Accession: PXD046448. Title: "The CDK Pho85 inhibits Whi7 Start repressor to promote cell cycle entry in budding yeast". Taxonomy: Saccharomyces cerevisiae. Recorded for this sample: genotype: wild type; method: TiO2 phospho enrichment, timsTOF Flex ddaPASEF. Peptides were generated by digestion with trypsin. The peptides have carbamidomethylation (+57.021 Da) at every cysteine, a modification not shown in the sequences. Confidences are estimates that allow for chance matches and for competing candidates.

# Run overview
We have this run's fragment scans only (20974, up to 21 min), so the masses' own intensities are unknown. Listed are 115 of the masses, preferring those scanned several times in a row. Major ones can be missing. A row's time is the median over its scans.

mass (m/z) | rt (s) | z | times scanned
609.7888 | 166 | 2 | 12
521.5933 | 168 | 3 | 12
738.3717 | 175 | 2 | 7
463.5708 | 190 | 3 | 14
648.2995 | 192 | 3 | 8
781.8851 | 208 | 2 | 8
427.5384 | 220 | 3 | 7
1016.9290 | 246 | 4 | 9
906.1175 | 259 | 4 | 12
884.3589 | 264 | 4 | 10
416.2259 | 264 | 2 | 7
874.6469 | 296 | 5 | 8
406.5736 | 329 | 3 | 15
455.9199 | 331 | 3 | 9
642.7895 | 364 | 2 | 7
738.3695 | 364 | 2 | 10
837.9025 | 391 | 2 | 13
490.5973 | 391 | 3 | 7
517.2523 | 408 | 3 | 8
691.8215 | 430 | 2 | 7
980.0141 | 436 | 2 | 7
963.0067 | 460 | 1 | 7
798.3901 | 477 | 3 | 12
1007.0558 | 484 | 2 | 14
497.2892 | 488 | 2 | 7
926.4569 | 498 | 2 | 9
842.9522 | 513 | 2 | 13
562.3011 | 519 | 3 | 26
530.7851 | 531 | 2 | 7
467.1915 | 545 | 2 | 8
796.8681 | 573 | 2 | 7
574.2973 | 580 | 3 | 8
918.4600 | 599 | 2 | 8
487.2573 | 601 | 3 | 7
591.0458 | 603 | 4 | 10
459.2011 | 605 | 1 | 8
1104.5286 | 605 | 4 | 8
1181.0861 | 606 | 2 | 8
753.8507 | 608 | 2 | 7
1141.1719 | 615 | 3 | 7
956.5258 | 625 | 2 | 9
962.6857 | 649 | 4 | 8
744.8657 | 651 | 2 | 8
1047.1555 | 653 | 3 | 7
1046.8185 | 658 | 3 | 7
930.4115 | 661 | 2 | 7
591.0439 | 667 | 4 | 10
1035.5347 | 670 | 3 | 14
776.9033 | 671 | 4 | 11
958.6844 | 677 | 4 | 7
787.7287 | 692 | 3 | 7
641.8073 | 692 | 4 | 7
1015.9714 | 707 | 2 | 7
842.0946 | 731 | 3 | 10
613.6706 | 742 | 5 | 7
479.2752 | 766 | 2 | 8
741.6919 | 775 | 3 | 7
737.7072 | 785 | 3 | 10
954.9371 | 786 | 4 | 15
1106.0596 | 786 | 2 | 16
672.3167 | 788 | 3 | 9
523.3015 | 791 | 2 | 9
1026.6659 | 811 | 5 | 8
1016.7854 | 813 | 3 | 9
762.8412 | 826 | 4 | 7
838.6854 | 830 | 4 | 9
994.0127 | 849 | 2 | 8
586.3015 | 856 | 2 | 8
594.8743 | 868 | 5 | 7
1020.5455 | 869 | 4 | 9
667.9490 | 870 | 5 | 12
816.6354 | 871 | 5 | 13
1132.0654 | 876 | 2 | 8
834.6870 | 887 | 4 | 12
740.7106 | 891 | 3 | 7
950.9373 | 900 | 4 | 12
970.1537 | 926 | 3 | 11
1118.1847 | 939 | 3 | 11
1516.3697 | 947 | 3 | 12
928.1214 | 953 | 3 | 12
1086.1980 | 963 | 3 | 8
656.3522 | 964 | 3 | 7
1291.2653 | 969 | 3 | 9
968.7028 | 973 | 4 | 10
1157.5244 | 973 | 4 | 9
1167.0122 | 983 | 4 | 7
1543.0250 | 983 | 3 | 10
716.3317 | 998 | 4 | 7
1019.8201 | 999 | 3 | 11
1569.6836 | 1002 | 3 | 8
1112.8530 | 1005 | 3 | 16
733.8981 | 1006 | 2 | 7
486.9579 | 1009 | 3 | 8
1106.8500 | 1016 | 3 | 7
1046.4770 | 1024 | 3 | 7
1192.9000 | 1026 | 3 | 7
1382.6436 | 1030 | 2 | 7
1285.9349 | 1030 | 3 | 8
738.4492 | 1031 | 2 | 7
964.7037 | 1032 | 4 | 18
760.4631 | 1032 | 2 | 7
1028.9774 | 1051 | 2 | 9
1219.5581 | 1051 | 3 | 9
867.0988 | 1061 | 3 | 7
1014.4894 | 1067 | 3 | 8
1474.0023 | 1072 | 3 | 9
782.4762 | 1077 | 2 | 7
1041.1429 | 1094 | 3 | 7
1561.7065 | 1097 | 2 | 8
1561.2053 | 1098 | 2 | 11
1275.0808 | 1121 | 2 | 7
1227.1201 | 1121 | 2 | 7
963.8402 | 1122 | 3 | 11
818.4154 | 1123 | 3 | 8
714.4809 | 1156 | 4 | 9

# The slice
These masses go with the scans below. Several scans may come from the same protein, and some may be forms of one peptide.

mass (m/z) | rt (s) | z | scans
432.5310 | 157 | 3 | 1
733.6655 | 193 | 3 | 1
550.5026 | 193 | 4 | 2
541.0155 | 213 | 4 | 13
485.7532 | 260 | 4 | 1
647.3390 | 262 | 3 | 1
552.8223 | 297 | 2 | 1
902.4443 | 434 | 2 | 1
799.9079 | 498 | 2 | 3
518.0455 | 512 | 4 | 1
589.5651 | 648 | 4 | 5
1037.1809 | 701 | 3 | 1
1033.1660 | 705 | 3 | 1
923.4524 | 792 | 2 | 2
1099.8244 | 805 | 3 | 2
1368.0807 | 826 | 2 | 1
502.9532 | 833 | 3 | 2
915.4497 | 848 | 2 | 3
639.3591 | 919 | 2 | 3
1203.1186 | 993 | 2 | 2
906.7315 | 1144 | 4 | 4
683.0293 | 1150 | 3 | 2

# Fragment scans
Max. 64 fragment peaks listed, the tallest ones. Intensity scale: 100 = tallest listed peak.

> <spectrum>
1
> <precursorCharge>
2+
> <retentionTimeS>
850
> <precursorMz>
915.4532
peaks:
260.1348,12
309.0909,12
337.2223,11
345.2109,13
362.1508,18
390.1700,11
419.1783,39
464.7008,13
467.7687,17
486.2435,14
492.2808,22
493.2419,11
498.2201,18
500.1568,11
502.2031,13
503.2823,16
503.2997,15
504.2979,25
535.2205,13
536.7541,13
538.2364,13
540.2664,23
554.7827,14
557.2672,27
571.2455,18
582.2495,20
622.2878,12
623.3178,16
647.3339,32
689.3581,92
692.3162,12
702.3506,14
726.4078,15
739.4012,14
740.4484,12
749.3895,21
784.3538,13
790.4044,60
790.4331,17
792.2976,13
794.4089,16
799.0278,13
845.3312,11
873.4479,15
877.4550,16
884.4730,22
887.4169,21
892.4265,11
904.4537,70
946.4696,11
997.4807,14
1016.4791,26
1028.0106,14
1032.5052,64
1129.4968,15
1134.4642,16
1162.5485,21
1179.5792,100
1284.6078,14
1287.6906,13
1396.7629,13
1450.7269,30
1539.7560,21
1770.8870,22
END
Fragment assignments: 503.2997 -> y4 | 689.3581 -> y6 +GE | 790.4044 -> y7 +T | 904.4537 -> y8 +N | 1032.5052 -> y9 +Q | 1179.5792 -> y10 +F | 1450.7269 -> y13 +TGI | 538.2364 -> b5 | 887.4169 -> y8-NH3 | 1162.5485 -> y10-NH3 | 362.1508 -> b3-H2O
Peptide: FMTTGIFQNTGELTNR - confident

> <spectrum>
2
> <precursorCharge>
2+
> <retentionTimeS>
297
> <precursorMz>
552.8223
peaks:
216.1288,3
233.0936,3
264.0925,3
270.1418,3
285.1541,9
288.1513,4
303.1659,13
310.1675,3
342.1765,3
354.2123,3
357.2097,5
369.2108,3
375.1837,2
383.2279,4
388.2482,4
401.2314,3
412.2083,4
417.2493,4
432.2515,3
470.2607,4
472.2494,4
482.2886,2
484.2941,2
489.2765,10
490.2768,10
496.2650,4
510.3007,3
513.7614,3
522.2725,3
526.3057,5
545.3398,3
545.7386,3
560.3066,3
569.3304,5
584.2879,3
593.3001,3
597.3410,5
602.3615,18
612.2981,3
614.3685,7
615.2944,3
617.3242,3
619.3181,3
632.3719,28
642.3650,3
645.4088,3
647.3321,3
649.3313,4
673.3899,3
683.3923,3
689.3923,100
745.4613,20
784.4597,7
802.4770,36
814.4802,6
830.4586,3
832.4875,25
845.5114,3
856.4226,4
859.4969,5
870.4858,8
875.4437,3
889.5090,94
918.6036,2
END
Fragment assignments: 432.2515 -> y4 | 545.3398 -> y5 +I | 632.3719 -> y6 +S | 745.4613 -> y7 +I | 832.4875 -> y8 +S | 560.3066 -> b6 | 673.3899 -> b7 +I | 859.4969 -> b9 +SV | 614.3685 -> y6-H2O | 814.4802 -> y8-H2O | 342.1765 -> b4-H2O
Peptide: GSKSISISVAR - confident

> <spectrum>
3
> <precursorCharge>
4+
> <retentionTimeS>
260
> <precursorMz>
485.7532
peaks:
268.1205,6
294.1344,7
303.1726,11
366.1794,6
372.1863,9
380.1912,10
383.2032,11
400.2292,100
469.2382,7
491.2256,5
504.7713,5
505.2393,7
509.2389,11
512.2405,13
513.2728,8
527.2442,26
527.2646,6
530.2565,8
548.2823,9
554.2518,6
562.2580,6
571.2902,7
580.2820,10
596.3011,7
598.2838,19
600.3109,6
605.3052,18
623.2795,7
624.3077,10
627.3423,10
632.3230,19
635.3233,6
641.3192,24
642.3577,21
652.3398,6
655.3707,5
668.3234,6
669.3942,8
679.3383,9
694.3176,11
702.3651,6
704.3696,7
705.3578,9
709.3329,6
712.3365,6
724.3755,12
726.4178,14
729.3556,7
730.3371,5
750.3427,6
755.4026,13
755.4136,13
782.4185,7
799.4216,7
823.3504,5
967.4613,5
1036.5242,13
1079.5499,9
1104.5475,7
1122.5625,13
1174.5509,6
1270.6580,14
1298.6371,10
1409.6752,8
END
Fragment assignments: 303.1726 -> y2 +QR | 400.2292 -> y3 +P | 642.3577 -> y5 +EI | 372.1863 -> b3 +NKE | 755.4136 -> b6 +NRI | 1298.6371 -> b12 | 383.2032 -> y3-NH3 | 782.4185 -> y7-H2O | 1036.5242 -> b9-NH3 | 1122.5625 -> b10-H2O | 605.3052 -> b11-H2O(2+) | 1409.6752 -> b13-H2O | 513.2728 -> internal ENRI
Peptide: NKENRIPNSSSAEIPQR - fairly confident

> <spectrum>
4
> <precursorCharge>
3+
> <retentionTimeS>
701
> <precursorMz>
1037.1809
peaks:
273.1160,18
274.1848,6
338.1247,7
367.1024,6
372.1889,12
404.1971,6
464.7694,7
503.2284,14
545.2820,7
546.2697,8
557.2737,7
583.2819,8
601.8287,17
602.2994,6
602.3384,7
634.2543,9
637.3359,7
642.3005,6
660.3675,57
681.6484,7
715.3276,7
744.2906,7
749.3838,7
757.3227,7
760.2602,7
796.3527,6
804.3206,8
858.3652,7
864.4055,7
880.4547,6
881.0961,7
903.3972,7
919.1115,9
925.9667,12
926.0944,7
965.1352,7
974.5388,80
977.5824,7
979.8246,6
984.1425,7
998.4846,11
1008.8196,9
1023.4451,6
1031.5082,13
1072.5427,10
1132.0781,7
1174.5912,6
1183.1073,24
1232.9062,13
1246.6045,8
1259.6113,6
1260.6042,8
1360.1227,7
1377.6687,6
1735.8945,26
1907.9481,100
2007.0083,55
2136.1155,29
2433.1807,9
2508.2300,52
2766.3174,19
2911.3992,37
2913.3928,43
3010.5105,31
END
Fragment assignments: 274.1848 -> y2 +VR | 660.3675 -> y6 | 974.5388 -> y9 +TGR | 545.2820 -> y10(2+) +D | 601.8287 -> y11(2+) +L | 1735.8945 -> y16 | 925.9667 -> y17(2+) +D | 1907.9481 -> y18 +G | 2007.0083 -> y19 +V | 2508.2300 -> y24 | 2911.3992 -> y28 | 3010.5105 -> y29 +V | 602.2994 -> b6 | 1259.6113 -> b13 | 1072.5427 -> y10-NH3 | 642.3005 -> b7-NH3 | 2433.1807 -> b24-NH3 | 1031.5082 -> p-NH3(3+) | 372.1889 -> internal VTGN | 1260.6042 -> b13 13C
Peptide: VVTGNMGSNDKVGDFVATDLDTGRPSTTVR - fairly confident

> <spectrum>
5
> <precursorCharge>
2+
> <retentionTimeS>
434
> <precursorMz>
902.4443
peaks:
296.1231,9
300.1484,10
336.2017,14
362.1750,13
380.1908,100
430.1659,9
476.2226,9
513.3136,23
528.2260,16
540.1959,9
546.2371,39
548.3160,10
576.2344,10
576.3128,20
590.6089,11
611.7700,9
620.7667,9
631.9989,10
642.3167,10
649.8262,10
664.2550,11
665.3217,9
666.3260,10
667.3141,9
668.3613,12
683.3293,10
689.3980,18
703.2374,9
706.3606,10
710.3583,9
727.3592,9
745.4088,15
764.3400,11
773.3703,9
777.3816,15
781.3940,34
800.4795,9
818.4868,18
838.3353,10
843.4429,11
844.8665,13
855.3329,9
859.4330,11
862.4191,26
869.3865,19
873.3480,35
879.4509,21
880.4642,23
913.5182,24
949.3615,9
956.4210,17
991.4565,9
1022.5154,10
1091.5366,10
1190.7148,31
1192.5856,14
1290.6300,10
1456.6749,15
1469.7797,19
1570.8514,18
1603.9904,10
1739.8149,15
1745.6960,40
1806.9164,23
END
Fragment assignments: 546.2371 -> y5 | 873.3480 -> y8 +PDD | 380.1908 -> b3 +ELH | 576.3128 -> b5 +PV | 689.3980 -> b6 +L | 528.2260 -> y5-H2O | 855.3329 -> y8-H2O | 800.4795 -> b7-NH3 | 913.5182 -> b8-H2O | 727.3592 -> b13-NH3(2+) | 777.3816 -> b14-H2O(2+) | 548.3160 -> a5 | 540.1959 -> internal PDDPD
Peptide: ELHPVLKNPDDPDTVD - fairly confident

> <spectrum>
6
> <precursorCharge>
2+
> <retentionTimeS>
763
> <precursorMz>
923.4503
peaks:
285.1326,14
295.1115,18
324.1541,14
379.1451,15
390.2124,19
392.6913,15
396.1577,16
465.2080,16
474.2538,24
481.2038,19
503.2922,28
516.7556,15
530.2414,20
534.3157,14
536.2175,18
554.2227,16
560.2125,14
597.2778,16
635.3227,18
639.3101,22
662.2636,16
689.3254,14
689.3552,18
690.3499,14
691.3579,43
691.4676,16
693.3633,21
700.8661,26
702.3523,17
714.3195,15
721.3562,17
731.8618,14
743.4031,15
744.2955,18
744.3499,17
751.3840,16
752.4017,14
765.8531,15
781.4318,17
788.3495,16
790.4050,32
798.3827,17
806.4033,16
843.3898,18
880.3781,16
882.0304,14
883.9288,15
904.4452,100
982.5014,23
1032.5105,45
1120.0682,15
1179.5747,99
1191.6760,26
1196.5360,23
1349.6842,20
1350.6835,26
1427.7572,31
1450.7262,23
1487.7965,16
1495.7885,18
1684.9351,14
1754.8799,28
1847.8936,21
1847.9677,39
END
Against scan 1, this peptide measures about 15.99 Da heavier. The peaks in common include that scan's y4, y6, y7, y8, y9, y10 and y13. Moved by the same mass: scan 1's b5 to 554.2227.
Fragment assignments: 390.2124 -> y3 +TNR | 503.2922 -> y4 +L | 689.3552 -> y6 +GE | 790.4050 -> y7 +T | 904.4452 -> y8 +N | 1032.5105 -> y9 +Q | 516.7556 -> y9(2+) | 1179.5747 -> y10 +F | 1349.6842 -> y12 +GI | 1450.7262 -> y13 +T | 295.1115 -> b2 +FM[Oxidation] | 396.1577 -> b3 +T | 554.2227 -> b5 +TG | 536.2175 -> b5-H2O | 1196.5360 -> b11-H2O | 1350.6835 -> y12 13C
Peptide: FM[Oxidation]TTGIFQNTGELTNR - confident

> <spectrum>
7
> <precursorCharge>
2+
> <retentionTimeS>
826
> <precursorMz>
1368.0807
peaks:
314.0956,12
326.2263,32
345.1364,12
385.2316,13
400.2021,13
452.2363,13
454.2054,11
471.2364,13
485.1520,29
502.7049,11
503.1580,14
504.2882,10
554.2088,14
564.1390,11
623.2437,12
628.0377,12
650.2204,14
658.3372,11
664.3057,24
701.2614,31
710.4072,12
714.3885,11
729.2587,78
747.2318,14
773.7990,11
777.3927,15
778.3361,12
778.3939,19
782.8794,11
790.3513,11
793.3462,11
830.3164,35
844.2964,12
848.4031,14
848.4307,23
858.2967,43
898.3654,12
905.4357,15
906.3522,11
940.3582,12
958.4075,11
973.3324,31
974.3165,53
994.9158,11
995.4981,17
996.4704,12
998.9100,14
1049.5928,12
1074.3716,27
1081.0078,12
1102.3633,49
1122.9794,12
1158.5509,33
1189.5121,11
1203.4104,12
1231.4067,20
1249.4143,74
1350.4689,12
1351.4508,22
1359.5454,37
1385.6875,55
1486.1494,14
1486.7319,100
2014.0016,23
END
Fragment assignments: 650.2204 -> y5 | 1249.4143 -> y10 | 1350.4689 -> y11 +T | 345.1364 -> b3 +TNE | 664.3057 -> b5 +YR | 777.3927 -> b6 +L | 848.4307 -> b7 +A | 995.4981 -> b8 +F | 1158.5509 -> b9 +Y | 1385.6875 -> b11 +QV | 1486.7319 -> b12 +T | 503.1580 -> y4-H2O | 1231.4067 -> y10-H2O | 848.4031 -> b14-NH3(2+) | 1359.5454 -> p-NH3(2+) | 729.2587 -> internal PEEDEE
Peptide: TNEYRLAFYQVTPEEDEEEDEE - fairly confident

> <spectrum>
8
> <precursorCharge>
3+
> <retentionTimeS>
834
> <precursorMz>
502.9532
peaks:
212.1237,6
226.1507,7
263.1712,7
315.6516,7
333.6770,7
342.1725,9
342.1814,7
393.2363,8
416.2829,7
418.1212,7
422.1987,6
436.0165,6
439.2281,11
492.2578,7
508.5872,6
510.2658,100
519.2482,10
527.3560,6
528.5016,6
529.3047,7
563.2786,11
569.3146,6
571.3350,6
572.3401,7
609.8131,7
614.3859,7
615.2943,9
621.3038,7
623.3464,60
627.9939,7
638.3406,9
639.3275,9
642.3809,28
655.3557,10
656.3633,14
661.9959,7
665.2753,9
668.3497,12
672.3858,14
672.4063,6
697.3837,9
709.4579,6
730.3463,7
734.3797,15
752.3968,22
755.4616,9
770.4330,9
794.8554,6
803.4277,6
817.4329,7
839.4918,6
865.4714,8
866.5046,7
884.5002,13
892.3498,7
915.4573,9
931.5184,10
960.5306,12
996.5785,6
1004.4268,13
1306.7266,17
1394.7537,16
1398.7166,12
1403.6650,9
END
Fragment assignments: 439.2281 -> y3 +TYR | 510.2658 -> y4 +A | 623.3464 -> y5 +I | 752.3968 -> y6 +E | 865.4714 -> y7 +L | 527.3560 -> b5 | 642.3809 -> b6 +D | 755.4616 -> b7 +L | 884.5002 -> b8 +E | 422.1987 -> y3-NH3 | 492.2578 -> y4-H2O | 734.3797 -> y6-H2O | 866.5046 -> b8-H2O | 614.3859 -> a6
Peptide: TKLALDLEIATYR - confident

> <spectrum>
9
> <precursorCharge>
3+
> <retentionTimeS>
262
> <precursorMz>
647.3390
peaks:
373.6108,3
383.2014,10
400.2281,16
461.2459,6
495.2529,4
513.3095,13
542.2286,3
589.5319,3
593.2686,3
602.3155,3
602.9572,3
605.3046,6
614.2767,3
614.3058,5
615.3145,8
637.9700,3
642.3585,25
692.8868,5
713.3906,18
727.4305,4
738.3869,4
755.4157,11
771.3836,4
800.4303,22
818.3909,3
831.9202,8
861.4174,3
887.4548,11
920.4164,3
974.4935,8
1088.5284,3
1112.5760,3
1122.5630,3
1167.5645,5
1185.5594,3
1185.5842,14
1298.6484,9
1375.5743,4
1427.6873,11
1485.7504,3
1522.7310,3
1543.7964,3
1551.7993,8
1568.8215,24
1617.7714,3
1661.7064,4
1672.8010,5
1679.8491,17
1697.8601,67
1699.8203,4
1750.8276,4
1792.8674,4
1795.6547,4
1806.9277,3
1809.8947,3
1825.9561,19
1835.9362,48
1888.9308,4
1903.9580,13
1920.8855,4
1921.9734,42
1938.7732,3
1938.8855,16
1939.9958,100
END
The same neutral mass as scan 3, at another charge and at about the same time. Recurring here: that scan's b6, b12, y3 and y5.
Fragment assignments: 400.2281 -> y3 +PQR | 513.3095 -> y4 +I | 642.3585 -> y5 +E | 713.3906 -> y6 +A | 800.4303 -> y7 +S | 887.4548 -> y8 +S | 974.4935 -> y9 +S | 1088.5284 -> y10 +N | 1185.5842 -> y11 +P | 1568.8215 -> y14 +NRI | 1697.8601 -> y15 +E | 1825.9561 -> y16 +K | 755.4157 -> b6 | 614.3058 -> b11(2+) | 1298.6484 -> b12 +A | 1427.6873 -> b13 +E | 383.2014 -> y3-NH3 | 1167.5645 -> y11-H2O | 1551.7993 -> y14-NH3 | 1679.8491 -> y15-H2O | 738.3869 -> b6-NH3 | 1122.5630 -> b10-H2O | 605.3046 -> b11-H2O(2+) | 1522.7310 -> b14-H2O | 1939.9958 -> p
Peptide: NKENRIPNSSSAEIPQR - confident

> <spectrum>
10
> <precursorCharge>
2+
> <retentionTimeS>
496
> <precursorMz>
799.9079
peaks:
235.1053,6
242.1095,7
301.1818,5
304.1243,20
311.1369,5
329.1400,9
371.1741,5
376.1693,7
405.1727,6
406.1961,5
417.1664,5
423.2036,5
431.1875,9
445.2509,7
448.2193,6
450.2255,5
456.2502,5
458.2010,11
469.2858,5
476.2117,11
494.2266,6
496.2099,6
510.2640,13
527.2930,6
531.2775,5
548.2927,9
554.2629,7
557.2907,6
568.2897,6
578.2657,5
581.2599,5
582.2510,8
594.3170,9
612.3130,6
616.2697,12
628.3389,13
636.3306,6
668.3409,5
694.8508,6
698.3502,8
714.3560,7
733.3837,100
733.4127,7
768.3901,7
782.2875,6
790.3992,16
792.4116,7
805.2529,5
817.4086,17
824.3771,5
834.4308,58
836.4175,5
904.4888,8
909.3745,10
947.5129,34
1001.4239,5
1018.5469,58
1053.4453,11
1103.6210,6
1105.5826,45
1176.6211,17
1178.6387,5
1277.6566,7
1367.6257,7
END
Fragment assignments: 450.2255 -> y4 | 636.3306 -> y6 +SV | 733.3837 -> y7 +P | 834.4308 -> y8 +T | 947.5129 -> y9 +I | 1018.5469 -> y10 +A | 1105.5826 -> y11 +S | 1176.6211 -> y12 +A | 1277.6566 -> y13 +T | 235.1053 -> b2 +SF | 494.2266 -> b5 +STA | 581.2599 -> b6 +S | 817.4086 -> y8-NH3 | 304.1243 -> b3-H2O | 405.1727 -> b4-H2O | 476.2117 -> b5-H2O | 527.2930 -> internal PSVSR | 628.3389 -> internal PSVSRT
Peptide: SFSTASAITPSVSRTS - confident

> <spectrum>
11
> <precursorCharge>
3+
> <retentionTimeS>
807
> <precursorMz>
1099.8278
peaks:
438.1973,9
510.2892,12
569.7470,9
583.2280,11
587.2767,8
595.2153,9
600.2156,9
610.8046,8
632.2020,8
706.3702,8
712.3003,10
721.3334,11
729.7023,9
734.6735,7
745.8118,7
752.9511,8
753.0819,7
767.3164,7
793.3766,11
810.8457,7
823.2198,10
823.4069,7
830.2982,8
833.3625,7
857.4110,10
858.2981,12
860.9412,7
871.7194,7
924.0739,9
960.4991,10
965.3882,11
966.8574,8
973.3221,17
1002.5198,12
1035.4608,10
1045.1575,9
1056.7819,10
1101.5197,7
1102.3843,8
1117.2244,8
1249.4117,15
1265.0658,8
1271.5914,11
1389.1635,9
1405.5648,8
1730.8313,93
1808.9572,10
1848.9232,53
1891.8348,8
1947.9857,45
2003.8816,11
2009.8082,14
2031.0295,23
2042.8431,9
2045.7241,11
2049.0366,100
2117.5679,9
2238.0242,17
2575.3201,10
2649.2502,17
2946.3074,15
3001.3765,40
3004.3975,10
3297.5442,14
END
Relative to scan 7, this peptide measures about 562.31 Da heavier. Recurring here: scan 7's y10. Moved by the same mass: that scan's b11 to 1947.9857 (b16 here), b12 to 2049.0366 (b17 here).
Fragment assignments: 1249.4117 -> y10 | 860.9412 -> b14(2+) | 1848.9232 -> b15 +Q | 1947.9857 -> b16 +V | 2049.0366 -> b17 +T | 1389.1635 -> b23(2+) | 632.2020 -> y5-H2O | 2946.3074 -> y24-H2O | 2031.0295 -> b17-H2O | 600.2156 -> internal PEEDE
Peptide: FVSTKTNEYRLAFYQVTPEEDEEEDEE - tentative

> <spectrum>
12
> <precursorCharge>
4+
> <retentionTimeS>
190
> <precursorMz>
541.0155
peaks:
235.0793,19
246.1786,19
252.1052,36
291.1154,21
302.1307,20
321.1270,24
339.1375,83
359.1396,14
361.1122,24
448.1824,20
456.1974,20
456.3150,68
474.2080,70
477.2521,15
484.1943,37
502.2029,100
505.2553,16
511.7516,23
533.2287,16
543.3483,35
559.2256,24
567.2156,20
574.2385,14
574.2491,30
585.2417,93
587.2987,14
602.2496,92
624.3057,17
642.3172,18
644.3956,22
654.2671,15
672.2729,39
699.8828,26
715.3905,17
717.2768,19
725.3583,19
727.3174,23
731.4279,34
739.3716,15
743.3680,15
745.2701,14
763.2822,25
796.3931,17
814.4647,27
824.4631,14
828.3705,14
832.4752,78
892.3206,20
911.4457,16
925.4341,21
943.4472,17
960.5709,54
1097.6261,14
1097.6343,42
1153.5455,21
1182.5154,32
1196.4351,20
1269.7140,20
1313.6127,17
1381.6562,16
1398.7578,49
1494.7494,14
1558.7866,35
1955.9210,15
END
Fragment assignments: 246.1786 -> y2 +VK | 456.3150 -> y4 +PI | 543.3483 -> y5 +S | 644.3956 -> y6 +T | 731.4279 -> y7 +S | 832.4752 -> y8 +T | 960.5709 -> y9 +K | 1097.6343 -> y10 +H | 1269.7140 -> y12 +AT | 1398.7578 -> y13 +E | 699.8828 -> y13(2+) | 1558.7866 -> y14 +C | 252.1052 -> b2 +HN | 339.1375 -> b3 +S | 502.2029 -> b4 +Y | 302.1307 -> b5(2+) +T | 763.2822 -> b6 +C | 892.3206 -> b7 +E | 814.4647 -> y8-H2O | 235.0793 -> b2-NH3 | 321.1270 -> b3-H2O | 484.1943 -> b4-H2O | 585.2417 -> b5-H2O | 745.2701 -> b6-H2O | 474.2080 -> a4
Peptide: HNSYTCEATHKTSTSPIVK - confident

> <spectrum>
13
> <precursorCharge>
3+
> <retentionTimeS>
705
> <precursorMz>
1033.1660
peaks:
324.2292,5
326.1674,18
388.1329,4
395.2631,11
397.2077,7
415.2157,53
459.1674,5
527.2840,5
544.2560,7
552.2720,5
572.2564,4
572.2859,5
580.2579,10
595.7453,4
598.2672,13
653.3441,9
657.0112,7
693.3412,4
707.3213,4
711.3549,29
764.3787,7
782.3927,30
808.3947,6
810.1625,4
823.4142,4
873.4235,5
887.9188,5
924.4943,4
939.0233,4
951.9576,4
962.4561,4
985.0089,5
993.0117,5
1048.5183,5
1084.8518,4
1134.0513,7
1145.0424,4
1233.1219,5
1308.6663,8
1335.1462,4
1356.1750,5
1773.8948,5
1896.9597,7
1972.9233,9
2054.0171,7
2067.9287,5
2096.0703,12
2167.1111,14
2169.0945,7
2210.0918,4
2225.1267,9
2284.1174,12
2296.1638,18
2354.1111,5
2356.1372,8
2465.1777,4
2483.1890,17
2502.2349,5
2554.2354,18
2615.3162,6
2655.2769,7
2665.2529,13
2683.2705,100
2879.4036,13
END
Fragment assignments: 415.2157 -> y4 | 544.2560 -> y5 +E | 388.1329 -> b3 +EEE | 598.2672 -> b5 +PI | 711.3549 -> b6 +L | 782.3927 -> b7 +A | 1308.6663 -> b12 | 2054.0171 -> b18 | 2284.1174 -> b20 +TE | 2483.1890 -> b22 +AQ | 2554.2354 -> b23 +A | 2683.2705 -> b24 +E | 2879.4036 -> b26 +PV | 397.2077 -> y4-H2O | 580.2579 -> b5-H2O | 693.3412 -> b6-H2O | 764.3787 -> b7-H2O | 1134.0513 -> b20-NH3(2+) | 2465.1777 -> b22-H2O | 2665.2529 -> b24-H2O | 2655.2769 -> a24 | 324.2292 -> internal PIL | 395.2631 -> internal PILA | 527.2840 -> internal PSVKD
Peptide: EEEPILAPSVKDYRPAEETEAQAEPVEA - fairly confident

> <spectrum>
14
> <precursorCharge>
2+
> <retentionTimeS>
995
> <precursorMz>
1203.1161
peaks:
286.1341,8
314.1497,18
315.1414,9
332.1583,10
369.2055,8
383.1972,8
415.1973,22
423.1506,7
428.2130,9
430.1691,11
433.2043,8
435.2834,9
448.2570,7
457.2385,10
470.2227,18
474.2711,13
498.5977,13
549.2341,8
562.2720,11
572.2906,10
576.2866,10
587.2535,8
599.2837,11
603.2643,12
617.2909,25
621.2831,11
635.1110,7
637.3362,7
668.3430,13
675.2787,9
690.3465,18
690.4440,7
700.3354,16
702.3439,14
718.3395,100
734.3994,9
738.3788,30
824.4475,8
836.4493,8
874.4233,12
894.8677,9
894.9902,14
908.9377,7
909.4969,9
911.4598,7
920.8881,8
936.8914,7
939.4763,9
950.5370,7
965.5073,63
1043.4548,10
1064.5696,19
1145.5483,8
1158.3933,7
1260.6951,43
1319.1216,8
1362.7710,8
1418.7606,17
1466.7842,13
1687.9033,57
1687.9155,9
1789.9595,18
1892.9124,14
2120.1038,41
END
Fragment assignments: -
Peptide: not identified

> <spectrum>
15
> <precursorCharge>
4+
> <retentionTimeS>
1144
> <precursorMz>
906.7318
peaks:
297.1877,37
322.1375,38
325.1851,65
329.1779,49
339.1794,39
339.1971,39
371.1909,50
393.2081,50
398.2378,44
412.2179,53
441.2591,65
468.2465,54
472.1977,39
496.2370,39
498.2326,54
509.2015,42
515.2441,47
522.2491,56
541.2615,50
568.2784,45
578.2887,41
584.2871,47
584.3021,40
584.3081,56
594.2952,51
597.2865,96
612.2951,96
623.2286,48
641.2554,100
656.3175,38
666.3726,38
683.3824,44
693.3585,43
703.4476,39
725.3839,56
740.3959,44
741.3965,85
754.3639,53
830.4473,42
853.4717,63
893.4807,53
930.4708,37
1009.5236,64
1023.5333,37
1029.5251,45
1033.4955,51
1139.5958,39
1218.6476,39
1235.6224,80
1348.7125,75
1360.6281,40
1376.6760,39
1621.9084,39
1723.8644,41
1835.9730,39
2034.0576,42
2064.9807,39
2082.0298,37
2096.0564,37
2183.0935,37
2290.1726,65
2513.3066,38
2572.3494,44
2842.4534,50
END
Fragment assignments: -
Peptide: unassigned

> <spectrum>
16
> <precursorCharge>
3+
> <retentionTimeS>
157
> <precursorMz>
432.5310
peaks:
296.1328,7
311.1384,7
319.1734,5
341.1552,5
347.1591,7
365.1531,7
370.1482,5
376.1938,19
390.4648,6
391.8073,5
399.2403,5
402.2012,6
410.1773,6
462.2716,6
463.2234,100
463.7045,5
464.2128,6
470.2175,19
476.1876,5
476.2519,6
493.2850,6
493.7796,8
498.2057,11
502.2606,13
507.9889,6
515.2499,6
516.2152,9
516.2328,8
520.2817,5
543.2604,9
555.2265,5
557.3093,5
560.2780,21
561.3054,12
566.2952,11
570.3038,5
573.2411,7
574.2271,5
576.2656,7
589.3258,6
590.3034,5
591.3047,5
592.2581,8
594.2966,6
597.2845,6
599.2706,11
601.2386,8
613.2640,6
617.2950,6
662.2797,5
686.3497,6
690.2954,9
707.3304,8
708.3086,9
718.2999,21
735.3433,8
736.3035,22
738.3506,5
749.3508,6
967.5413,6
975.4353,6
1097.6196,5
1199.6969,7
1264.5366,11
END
Fragment assignments: 319.1734 -> y3 +GSR | 376.1938 -> y4 +G | 463.2234 -> y5 +S | 560.2780 -> y6 +P | 617.2950 -> y7 +G | 516.2152 -> b5 | 736.3035 -> b7 +YG | 543.2604 -> y6-NH3 | 498.2057 -> b5-H2O | 718.2999 -> b7-H2O | 708.3086 -> a7 | 296.1328 -> internal GHT
Peptide: YGHTGYGPSGGSR - confident

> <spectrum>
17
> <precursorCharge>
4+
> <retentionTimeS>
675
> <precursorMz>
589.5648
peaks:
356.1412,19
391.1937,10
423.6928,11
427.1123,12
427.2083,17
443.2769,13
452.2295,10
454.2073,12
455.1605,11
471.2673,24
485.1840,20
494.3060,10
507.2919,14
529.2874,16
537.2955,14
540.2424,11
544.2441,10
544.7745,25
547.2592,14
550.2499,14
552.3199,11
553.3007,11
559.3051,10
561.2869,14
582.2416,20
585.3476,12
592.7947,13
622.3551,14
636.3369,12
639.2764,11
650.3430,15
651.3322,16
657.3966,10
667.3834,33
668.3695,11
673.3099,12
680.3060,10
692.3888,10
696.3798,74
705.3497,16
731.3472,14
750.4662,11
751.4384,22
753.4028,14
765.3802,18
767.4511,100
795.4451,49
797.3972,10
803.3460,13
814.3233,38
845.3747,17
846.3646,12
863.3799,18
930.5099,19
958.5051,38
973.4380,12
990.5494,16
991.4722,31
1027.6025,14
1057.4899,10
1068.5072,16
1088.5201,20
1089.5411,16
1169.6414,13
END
Fragment assignments: 507.2919 -> y4 | 636.3369 -> y5 +E | 765.3802 -> y6 +E | 991.4722 -> y8 +PE | 1088.5201 -> y9 +P | 544.7745 -> y9(2+) | 471.2673 -> b5 | 696.3798 -> b7 +PQ | 795.4451 -> b8 +V | 958.5051 -> b9 +Y | 529.2874 -> b10(2+) +V | 767.4511 -> a8 | 930.5099 -> a9 | 391.1937 -> internal QVY | 485.1840 -> internal PEEE | 550.2499 -> internal PPPEE | 582.2416 -> internal PPEEE
Peptide: GSVRAPQVYVLPPPEEEMTKK - confident

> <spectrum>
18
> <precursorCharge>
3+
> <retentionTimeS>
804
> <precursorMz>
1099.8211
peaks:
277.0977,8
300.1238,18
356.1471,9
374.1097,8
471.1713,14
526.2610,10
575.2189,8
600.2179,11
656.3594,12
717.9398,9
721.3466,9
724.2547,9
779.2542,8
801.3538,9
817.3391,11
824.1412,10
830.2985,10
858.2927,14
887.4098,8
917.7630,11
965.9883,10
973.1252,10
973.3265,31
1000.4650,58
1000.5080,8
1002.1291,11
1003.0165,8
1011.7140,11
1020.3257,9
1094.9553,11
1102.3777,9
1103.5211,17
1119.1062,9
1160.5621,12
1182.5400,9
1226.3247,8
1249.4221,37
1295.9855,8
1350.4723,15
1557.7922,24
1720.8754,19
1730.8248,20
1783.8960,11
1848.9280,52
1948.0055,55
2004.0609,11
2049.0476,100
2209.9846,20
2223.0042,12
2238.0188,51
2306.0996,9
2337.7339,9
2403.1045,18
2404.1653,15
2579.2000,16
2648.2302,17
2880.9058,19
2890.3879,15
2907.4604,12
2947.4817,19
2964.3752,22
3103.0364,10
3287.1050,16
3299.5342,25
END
Against scan 7, this peptide measures about 562.29 Da heavier. The peaks in common include that scan's y10 and y11. Moved by the same mass: scan 7's b8 to 1557.7922 (b13 here), b9 to 1720.8754 (b14 here), b11 to 1948.0055 (b16 here), b12 to 2049.0476 (b17 here).
Fragment assignments: 277.0977 -> y2 +EE | 779.2542 -> y6 | 1249.4221 -> y10 | 1350.4723 -> y11 +T | 1557.7922 -> b13 | 1720.8754 -> b14 +Y | 1848.9280 -> b15 +Q | 1948.0055 -> b16 +V | 2049.0476 -> b17 +T | 2404.1653 -> b20 +PEE | 2648.2302 -> b22 +DE | 2209.9846 -> y18-H2O | 965.9883 -> b16-NH3(2+) | 356.1471 -> internal PEE | 471.1713 -> internal PEED | 600.2179 -> internal PEEDE
Peptide: FVSTKTNEYRLAFYQVTPEEDEEEDEE - fairly confident

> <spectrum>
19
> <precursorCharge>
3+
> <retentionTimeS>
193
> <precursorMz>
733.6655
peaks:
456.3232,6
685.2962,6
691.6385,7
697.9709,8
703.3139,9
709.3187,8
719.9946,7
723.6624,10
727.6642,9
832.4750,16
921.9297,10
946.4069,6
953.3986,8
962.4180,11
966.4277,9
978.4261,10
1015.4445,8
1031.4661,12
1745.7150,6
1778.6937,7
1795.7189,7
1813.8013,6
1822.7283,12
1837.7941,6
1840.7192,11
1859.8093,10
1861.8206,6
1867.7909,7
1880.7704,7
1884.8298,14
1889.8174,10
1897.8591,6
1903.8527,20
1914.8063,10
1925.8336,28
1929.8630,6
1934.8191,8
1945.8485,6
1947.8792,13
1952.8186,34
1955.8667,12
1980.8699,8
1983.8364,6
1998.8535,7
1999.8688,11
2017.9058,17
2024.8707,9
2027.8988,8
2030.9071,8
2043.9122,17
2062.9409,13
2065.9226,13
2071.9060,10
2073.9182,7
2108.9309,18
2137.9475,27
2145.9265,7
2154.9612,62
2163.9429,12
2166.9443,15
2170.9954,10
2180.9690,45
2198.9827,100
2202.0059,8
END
Fragment assignments: 456.3232 -> y4 | 832.4750 -> y8 | 1947.8792 -> y17 | 1031.4661 -> y18(2+) +N | 1840.7192 -> b16 | 921.9297 -> y16-H2O(2+) | 1929.8630 -> y17-H2O | 2043.9122 -> y18-H2O | 1822.7283 -> b16-H2O | 727.6642 -> p-H2O(3+) | 2198.9827 -> p
Peptide: HNSYTCEATHKTSTSPIVK + a calcium ion in place of two protons (+37.947 Da) (site open) - tentative

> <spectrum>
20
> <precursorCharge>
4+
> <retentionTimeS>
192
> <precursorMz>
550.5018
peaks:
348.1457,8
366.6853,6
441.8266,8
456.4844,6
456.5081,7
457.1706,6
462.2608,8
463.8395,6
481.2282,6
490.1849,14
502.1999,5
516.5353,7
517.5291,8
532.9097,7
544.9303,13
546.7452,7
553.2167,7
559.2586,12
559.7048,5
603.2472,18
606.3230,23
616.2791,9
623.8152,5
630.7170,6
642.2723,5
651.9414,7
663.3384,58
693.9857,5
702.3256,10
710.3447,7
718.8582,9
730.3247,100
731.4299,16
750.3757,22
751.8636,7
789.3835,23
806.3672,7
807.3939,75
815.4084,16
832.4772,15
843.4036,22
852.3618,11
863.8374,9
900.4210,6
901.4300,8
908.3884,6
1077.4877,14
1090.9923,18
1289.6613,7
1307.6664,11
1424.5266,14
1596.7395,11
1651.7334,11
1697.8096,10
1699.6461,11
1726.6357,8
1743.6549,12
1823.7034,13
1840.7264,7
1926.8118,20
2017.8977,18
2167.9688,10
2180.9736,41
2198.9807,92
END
Fragment assignments: 731.4299 -> y7 | 832.4772 -> y8 +T | 718.8582 -> y13(2+) | 1596.7395 -> y14 +C | 532.9097 -> y14(3+) | 1697.8096 -> y15 +T | 502.1999 -> b4 | 603.2472 -> b5 +T | 456.5081 -> b11(3+) | 490.1849 -> b12(3+) +T | 1743.6549 -> b15 +STS | 1840.7264 -> b16 +P | 651.9414 -> b17(3+) +I | 710.3447 -> y13-NH3(2+) | 1726.6357 -> b15-NH3 | 863.8374 -> b15-NH3(2+) | 1823.7034 -> b16-NH3 | 2198.9807 -> p
Peptide: HNSYTCEATHKTSTSPIVK and a calcium ion in place of two protons (+37.947 Da), position not fixed by the fragments - doubtful

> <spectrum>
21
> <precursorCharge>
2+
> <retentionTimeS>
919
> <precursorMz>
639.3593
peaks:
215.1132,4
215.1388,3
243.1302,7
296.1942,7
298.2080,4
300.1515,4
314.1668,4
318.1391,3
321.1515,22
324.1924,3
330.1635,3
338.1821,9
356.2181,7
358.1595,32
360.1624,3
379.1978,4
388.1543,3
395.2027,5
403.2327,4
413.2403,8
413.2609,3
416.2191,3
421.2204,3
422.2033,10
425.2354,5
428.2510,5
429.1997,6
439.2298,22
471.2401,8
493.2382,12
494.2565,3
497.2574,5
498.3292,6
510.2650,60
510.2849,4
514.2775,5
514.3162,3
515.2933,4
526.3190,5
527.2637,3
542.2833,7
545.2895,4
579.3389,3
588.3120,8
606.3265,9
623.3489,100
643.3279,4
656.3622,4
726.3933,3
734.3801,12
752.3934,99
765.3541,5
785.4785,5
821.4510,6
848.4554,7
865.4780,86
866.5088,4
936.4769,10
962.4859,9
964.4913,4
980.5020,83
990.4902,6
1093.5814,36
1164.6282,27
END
Against scan 8, this peptide measures about 229.13 Da lighter. Shared peaks include that scan's y3, y4, y5, y6 and y7. Shifted by that mass: scan 8's b6 to 413.2403 (b4 here), b7 to 526.3190 (b5 here).
Fragment assignments: 338.1821 -> y2 +YR | 439.2298 -> y3 +T | 510.2650 -> y4 +A | 623.3489 -> y5 +I | 752.3934 -> y6 +E | 865.4780 -> y7 +L | 980.5020 -> y8 +D | 1093.5814 -> y9 +L | 1164.6282 -> y10 +A | 298.2080 -> b3 +LAL | 413.2403 -> b4 +D | 526.3190 -> b5 +L | 321.1515 -> y2-NH3 | 421.2204 -> y3-H2O | 422.2033 -> y3-NH3 | 493.2382 -> y4-NH3 | 606.3265 -> y5-NH3 | 734.3801 -> y6-H2O | 848.4554 -> y7-NH3 | 962.4859 -> y8-H2O | 498.3292 -> a5 | 356.2181 -> internal LEI | 358.1595 -> internal DLE
Peptide: LALDLEIATYR - leaning / LALDIEIATYR - doubtful

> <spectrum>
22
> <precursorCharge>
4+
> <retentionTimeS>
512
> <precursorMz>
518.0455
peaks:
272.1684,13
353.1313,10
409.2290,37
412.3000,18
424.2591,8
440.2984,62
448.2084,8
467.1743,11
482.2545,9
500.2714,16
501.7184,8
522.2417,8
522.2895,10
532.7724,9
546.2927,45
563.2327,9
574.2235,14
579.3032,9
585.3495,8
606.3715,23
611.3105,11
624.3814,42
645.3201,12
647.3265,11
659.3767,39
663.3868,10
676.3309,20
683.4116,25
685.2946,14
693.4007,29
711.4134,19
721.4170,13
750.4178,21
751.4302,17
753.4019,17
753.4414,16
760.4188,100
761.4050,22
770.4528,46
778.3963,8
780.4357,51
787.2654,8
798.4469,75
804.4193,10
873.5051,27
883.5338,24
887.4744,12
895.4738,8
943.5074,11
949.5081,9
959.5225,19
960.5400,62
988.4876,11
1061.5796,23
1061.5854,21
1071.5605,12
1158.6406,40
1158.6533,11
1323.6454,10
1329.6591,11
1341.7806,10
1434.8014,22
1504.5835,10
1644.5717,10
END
Fragment assignments: 272.1684 -> y2 +PR | 409.2290 -> y3 +H | 546.2927 -> y4 +H | 659.3767 -> y5 +I | 760.4188 -> y6 +T | 873.5051 -> y7 +L | 960.5400 -> y8 +S | 1061.5854 -> y9 +T | 1158.6406 -> y10 +P | 440.2984 -> b4 | 624.3814 -> b6 +PS | 711.4134 -> b7 +S | 798.4469 -> b8 +S | 943.5074 -> y8-NH3 | 522.2895 -> y9-H2O(2+) | 606.3715 -> b6-H2O | 693.4007 -> b7-H2O | 780.4357 -> b8-H2O | 753.4414 -> b15-H2O(2+) | 412.3000 -> a4 | 770.4528 -> a8 | 500.2714 -> internal PTSLT
Peptide: RVIAPSSSLPTSLTIHHPR - confident

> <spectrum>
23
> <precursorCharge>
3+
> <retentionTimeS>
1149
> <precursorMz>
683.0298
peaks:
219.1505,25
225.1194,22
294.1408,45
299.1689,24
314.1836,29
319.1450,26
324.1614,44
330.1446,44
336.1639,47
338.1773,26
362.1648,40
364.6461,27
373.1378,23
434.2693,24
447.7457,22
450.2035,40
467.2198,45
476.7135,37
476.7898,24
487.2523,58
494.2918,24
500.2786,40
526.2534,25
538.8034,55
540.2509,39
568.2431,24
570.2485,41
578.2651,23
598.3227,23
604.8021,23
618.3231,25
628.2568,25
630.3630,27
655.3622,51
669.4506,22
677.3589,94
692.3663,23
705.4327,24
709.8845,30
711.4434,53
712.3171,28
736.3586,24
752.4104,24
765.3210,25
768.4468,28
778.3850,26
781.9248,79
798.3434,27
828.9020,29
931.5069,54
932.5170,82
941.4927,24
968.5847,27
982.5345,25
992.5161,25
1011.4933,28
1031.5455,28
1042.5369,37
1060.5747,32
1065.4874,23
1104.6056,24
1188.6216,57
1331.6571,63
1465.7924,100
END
Fragment assignments: 538.8034 -> y8(2+) | 1465.7924 -> y11 +LFE | 781.9248 -> y12(2+) +P | 655.3622 -> y5-NH3 | 768.4468 -> y6-NH3 | 931.5069 -> y7-NH3 | 1188.6216 -> y9-NH3 | 338.1773 -> b3-H2O | 467.2198 -> b4-H2O | 677.3589 -> p-NH3(3+) | 487.2523 -> internal EPLF | 568.2431 -> internal FEQY
Peptide: QNLEPLFEQYINNLRR - tentative

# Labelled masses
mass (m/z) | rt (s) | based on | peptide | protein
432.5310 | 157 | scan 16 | YGHTGYGPSGGSR | FLG2 of Homo sapiens, a contaminant
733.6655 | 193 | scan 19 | HNSYTCEATHKTSTSPIVK plus a calcium ion in place of two protons (+37.947 Da), site not determined (only a guess) | -
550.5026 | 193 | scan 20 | HNSYTCEATHKTSTSPIVK, carrying a calcium ion in place of two protons (+37.947 Da) at an undetermined site (only a guess) | -
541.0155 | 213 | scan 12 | HNSYTCEATHKTSTSPIVK | -
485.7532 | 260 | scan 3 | NKENRIPNSSSAEIPQR | CLN1
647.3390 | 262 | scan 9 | NKENRIPNSSSAEIPQR | CLN1
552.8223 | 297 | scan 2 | GSKSISISVAR | KRT1 of Homo sapiens (or a close relative), a contaminant
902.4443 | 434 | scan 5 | ELHPVLKNPDDPDTVD | FLG2 of Homo sapiens, a contaminant
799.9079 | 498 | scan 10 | SFSTASAITPSVSRTS | KRT5 of Homo sapiens (or a close relative), a contaminant
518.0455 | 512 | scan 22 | RVIAPSSSLPTSLTIHHPR | DSG1 of Homo sapiens, a contaminant
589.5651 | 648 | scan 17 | GSVRAPQVYVLPPPEEEMTKK | -
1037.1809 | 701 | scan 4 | VVTGNMGSNDKVGDFVATDLDTGRPSTTVR | DSG1 of Homo sapiens, a contaminant
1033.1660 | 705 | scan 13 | EEEPILAPSVKDYRPAEETEAQAEPVEA | RPS3
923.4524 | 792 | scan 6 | FM[Oxidation]TTGIFQNTGELTNR | CLN1
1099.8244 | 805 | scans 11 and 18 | FVSTKTNEYRLAFYQVTPEEDEEEDEE | RPL22A
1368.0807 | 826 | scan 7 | TNEYRLAFYQVTPEEDEEEDEE | RPL22A
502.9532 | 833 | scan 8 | TKLALDLEIATYR | KRT1 of Homo sapiens (or a close relative), a contaminant
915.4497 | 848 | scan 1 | FMTTGIFQNTGELTNR | CLN1
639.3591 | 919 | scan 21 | LALDLEIATYR (I or L uncertain) | KRT1 of Homo sapiens (or a close relative), a contaminant
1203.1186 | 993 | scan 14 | no label | -
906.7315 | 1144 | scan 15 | no label | -
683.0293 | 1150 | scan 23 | QNLEPLFEQYINNLRR (uncertain) | KRT5 of Homo sapiens (or a close relative), a contaminant, if the peptide is right

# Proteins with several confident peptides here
- Scans 1, 3, 6 and 9: 2 peptides of G1/S-specific cyclin CLN1 (CLN1, P20437). These scans cover residues 496-512 and 515-530 of its 546 residues.
- Scans 2, 8 and 21: 3 peptides of Keratin, type II cytoskeletal 1 (KRT1, P04264, Homo sapiens), a common contaminant. These scans cover residues 72-82 and 471-483 of its 644 residues.
- Scans 4 and 22: 2 peptides of Desmoglein-1 (DSG1, Q02413, Homo sapiens), a common contaminant. These scans cover residues 393-422 and 897-915 of its 1049 residues.
- Scans 5 and 16: 2 peptides of Filaggrin-2 (FLG2, Q5D862, Homo sapiens), a common contaminant. These scans cover residues 40-55 and 2356-2368 of its 2391 residues.
- Scans 7 and 18: 2 peptides of Large ribosomal subunit protein eL22A (RPL22A, P05749). These scans cover residues 95-121 of its 121 residues. Scan 11 may belong here too.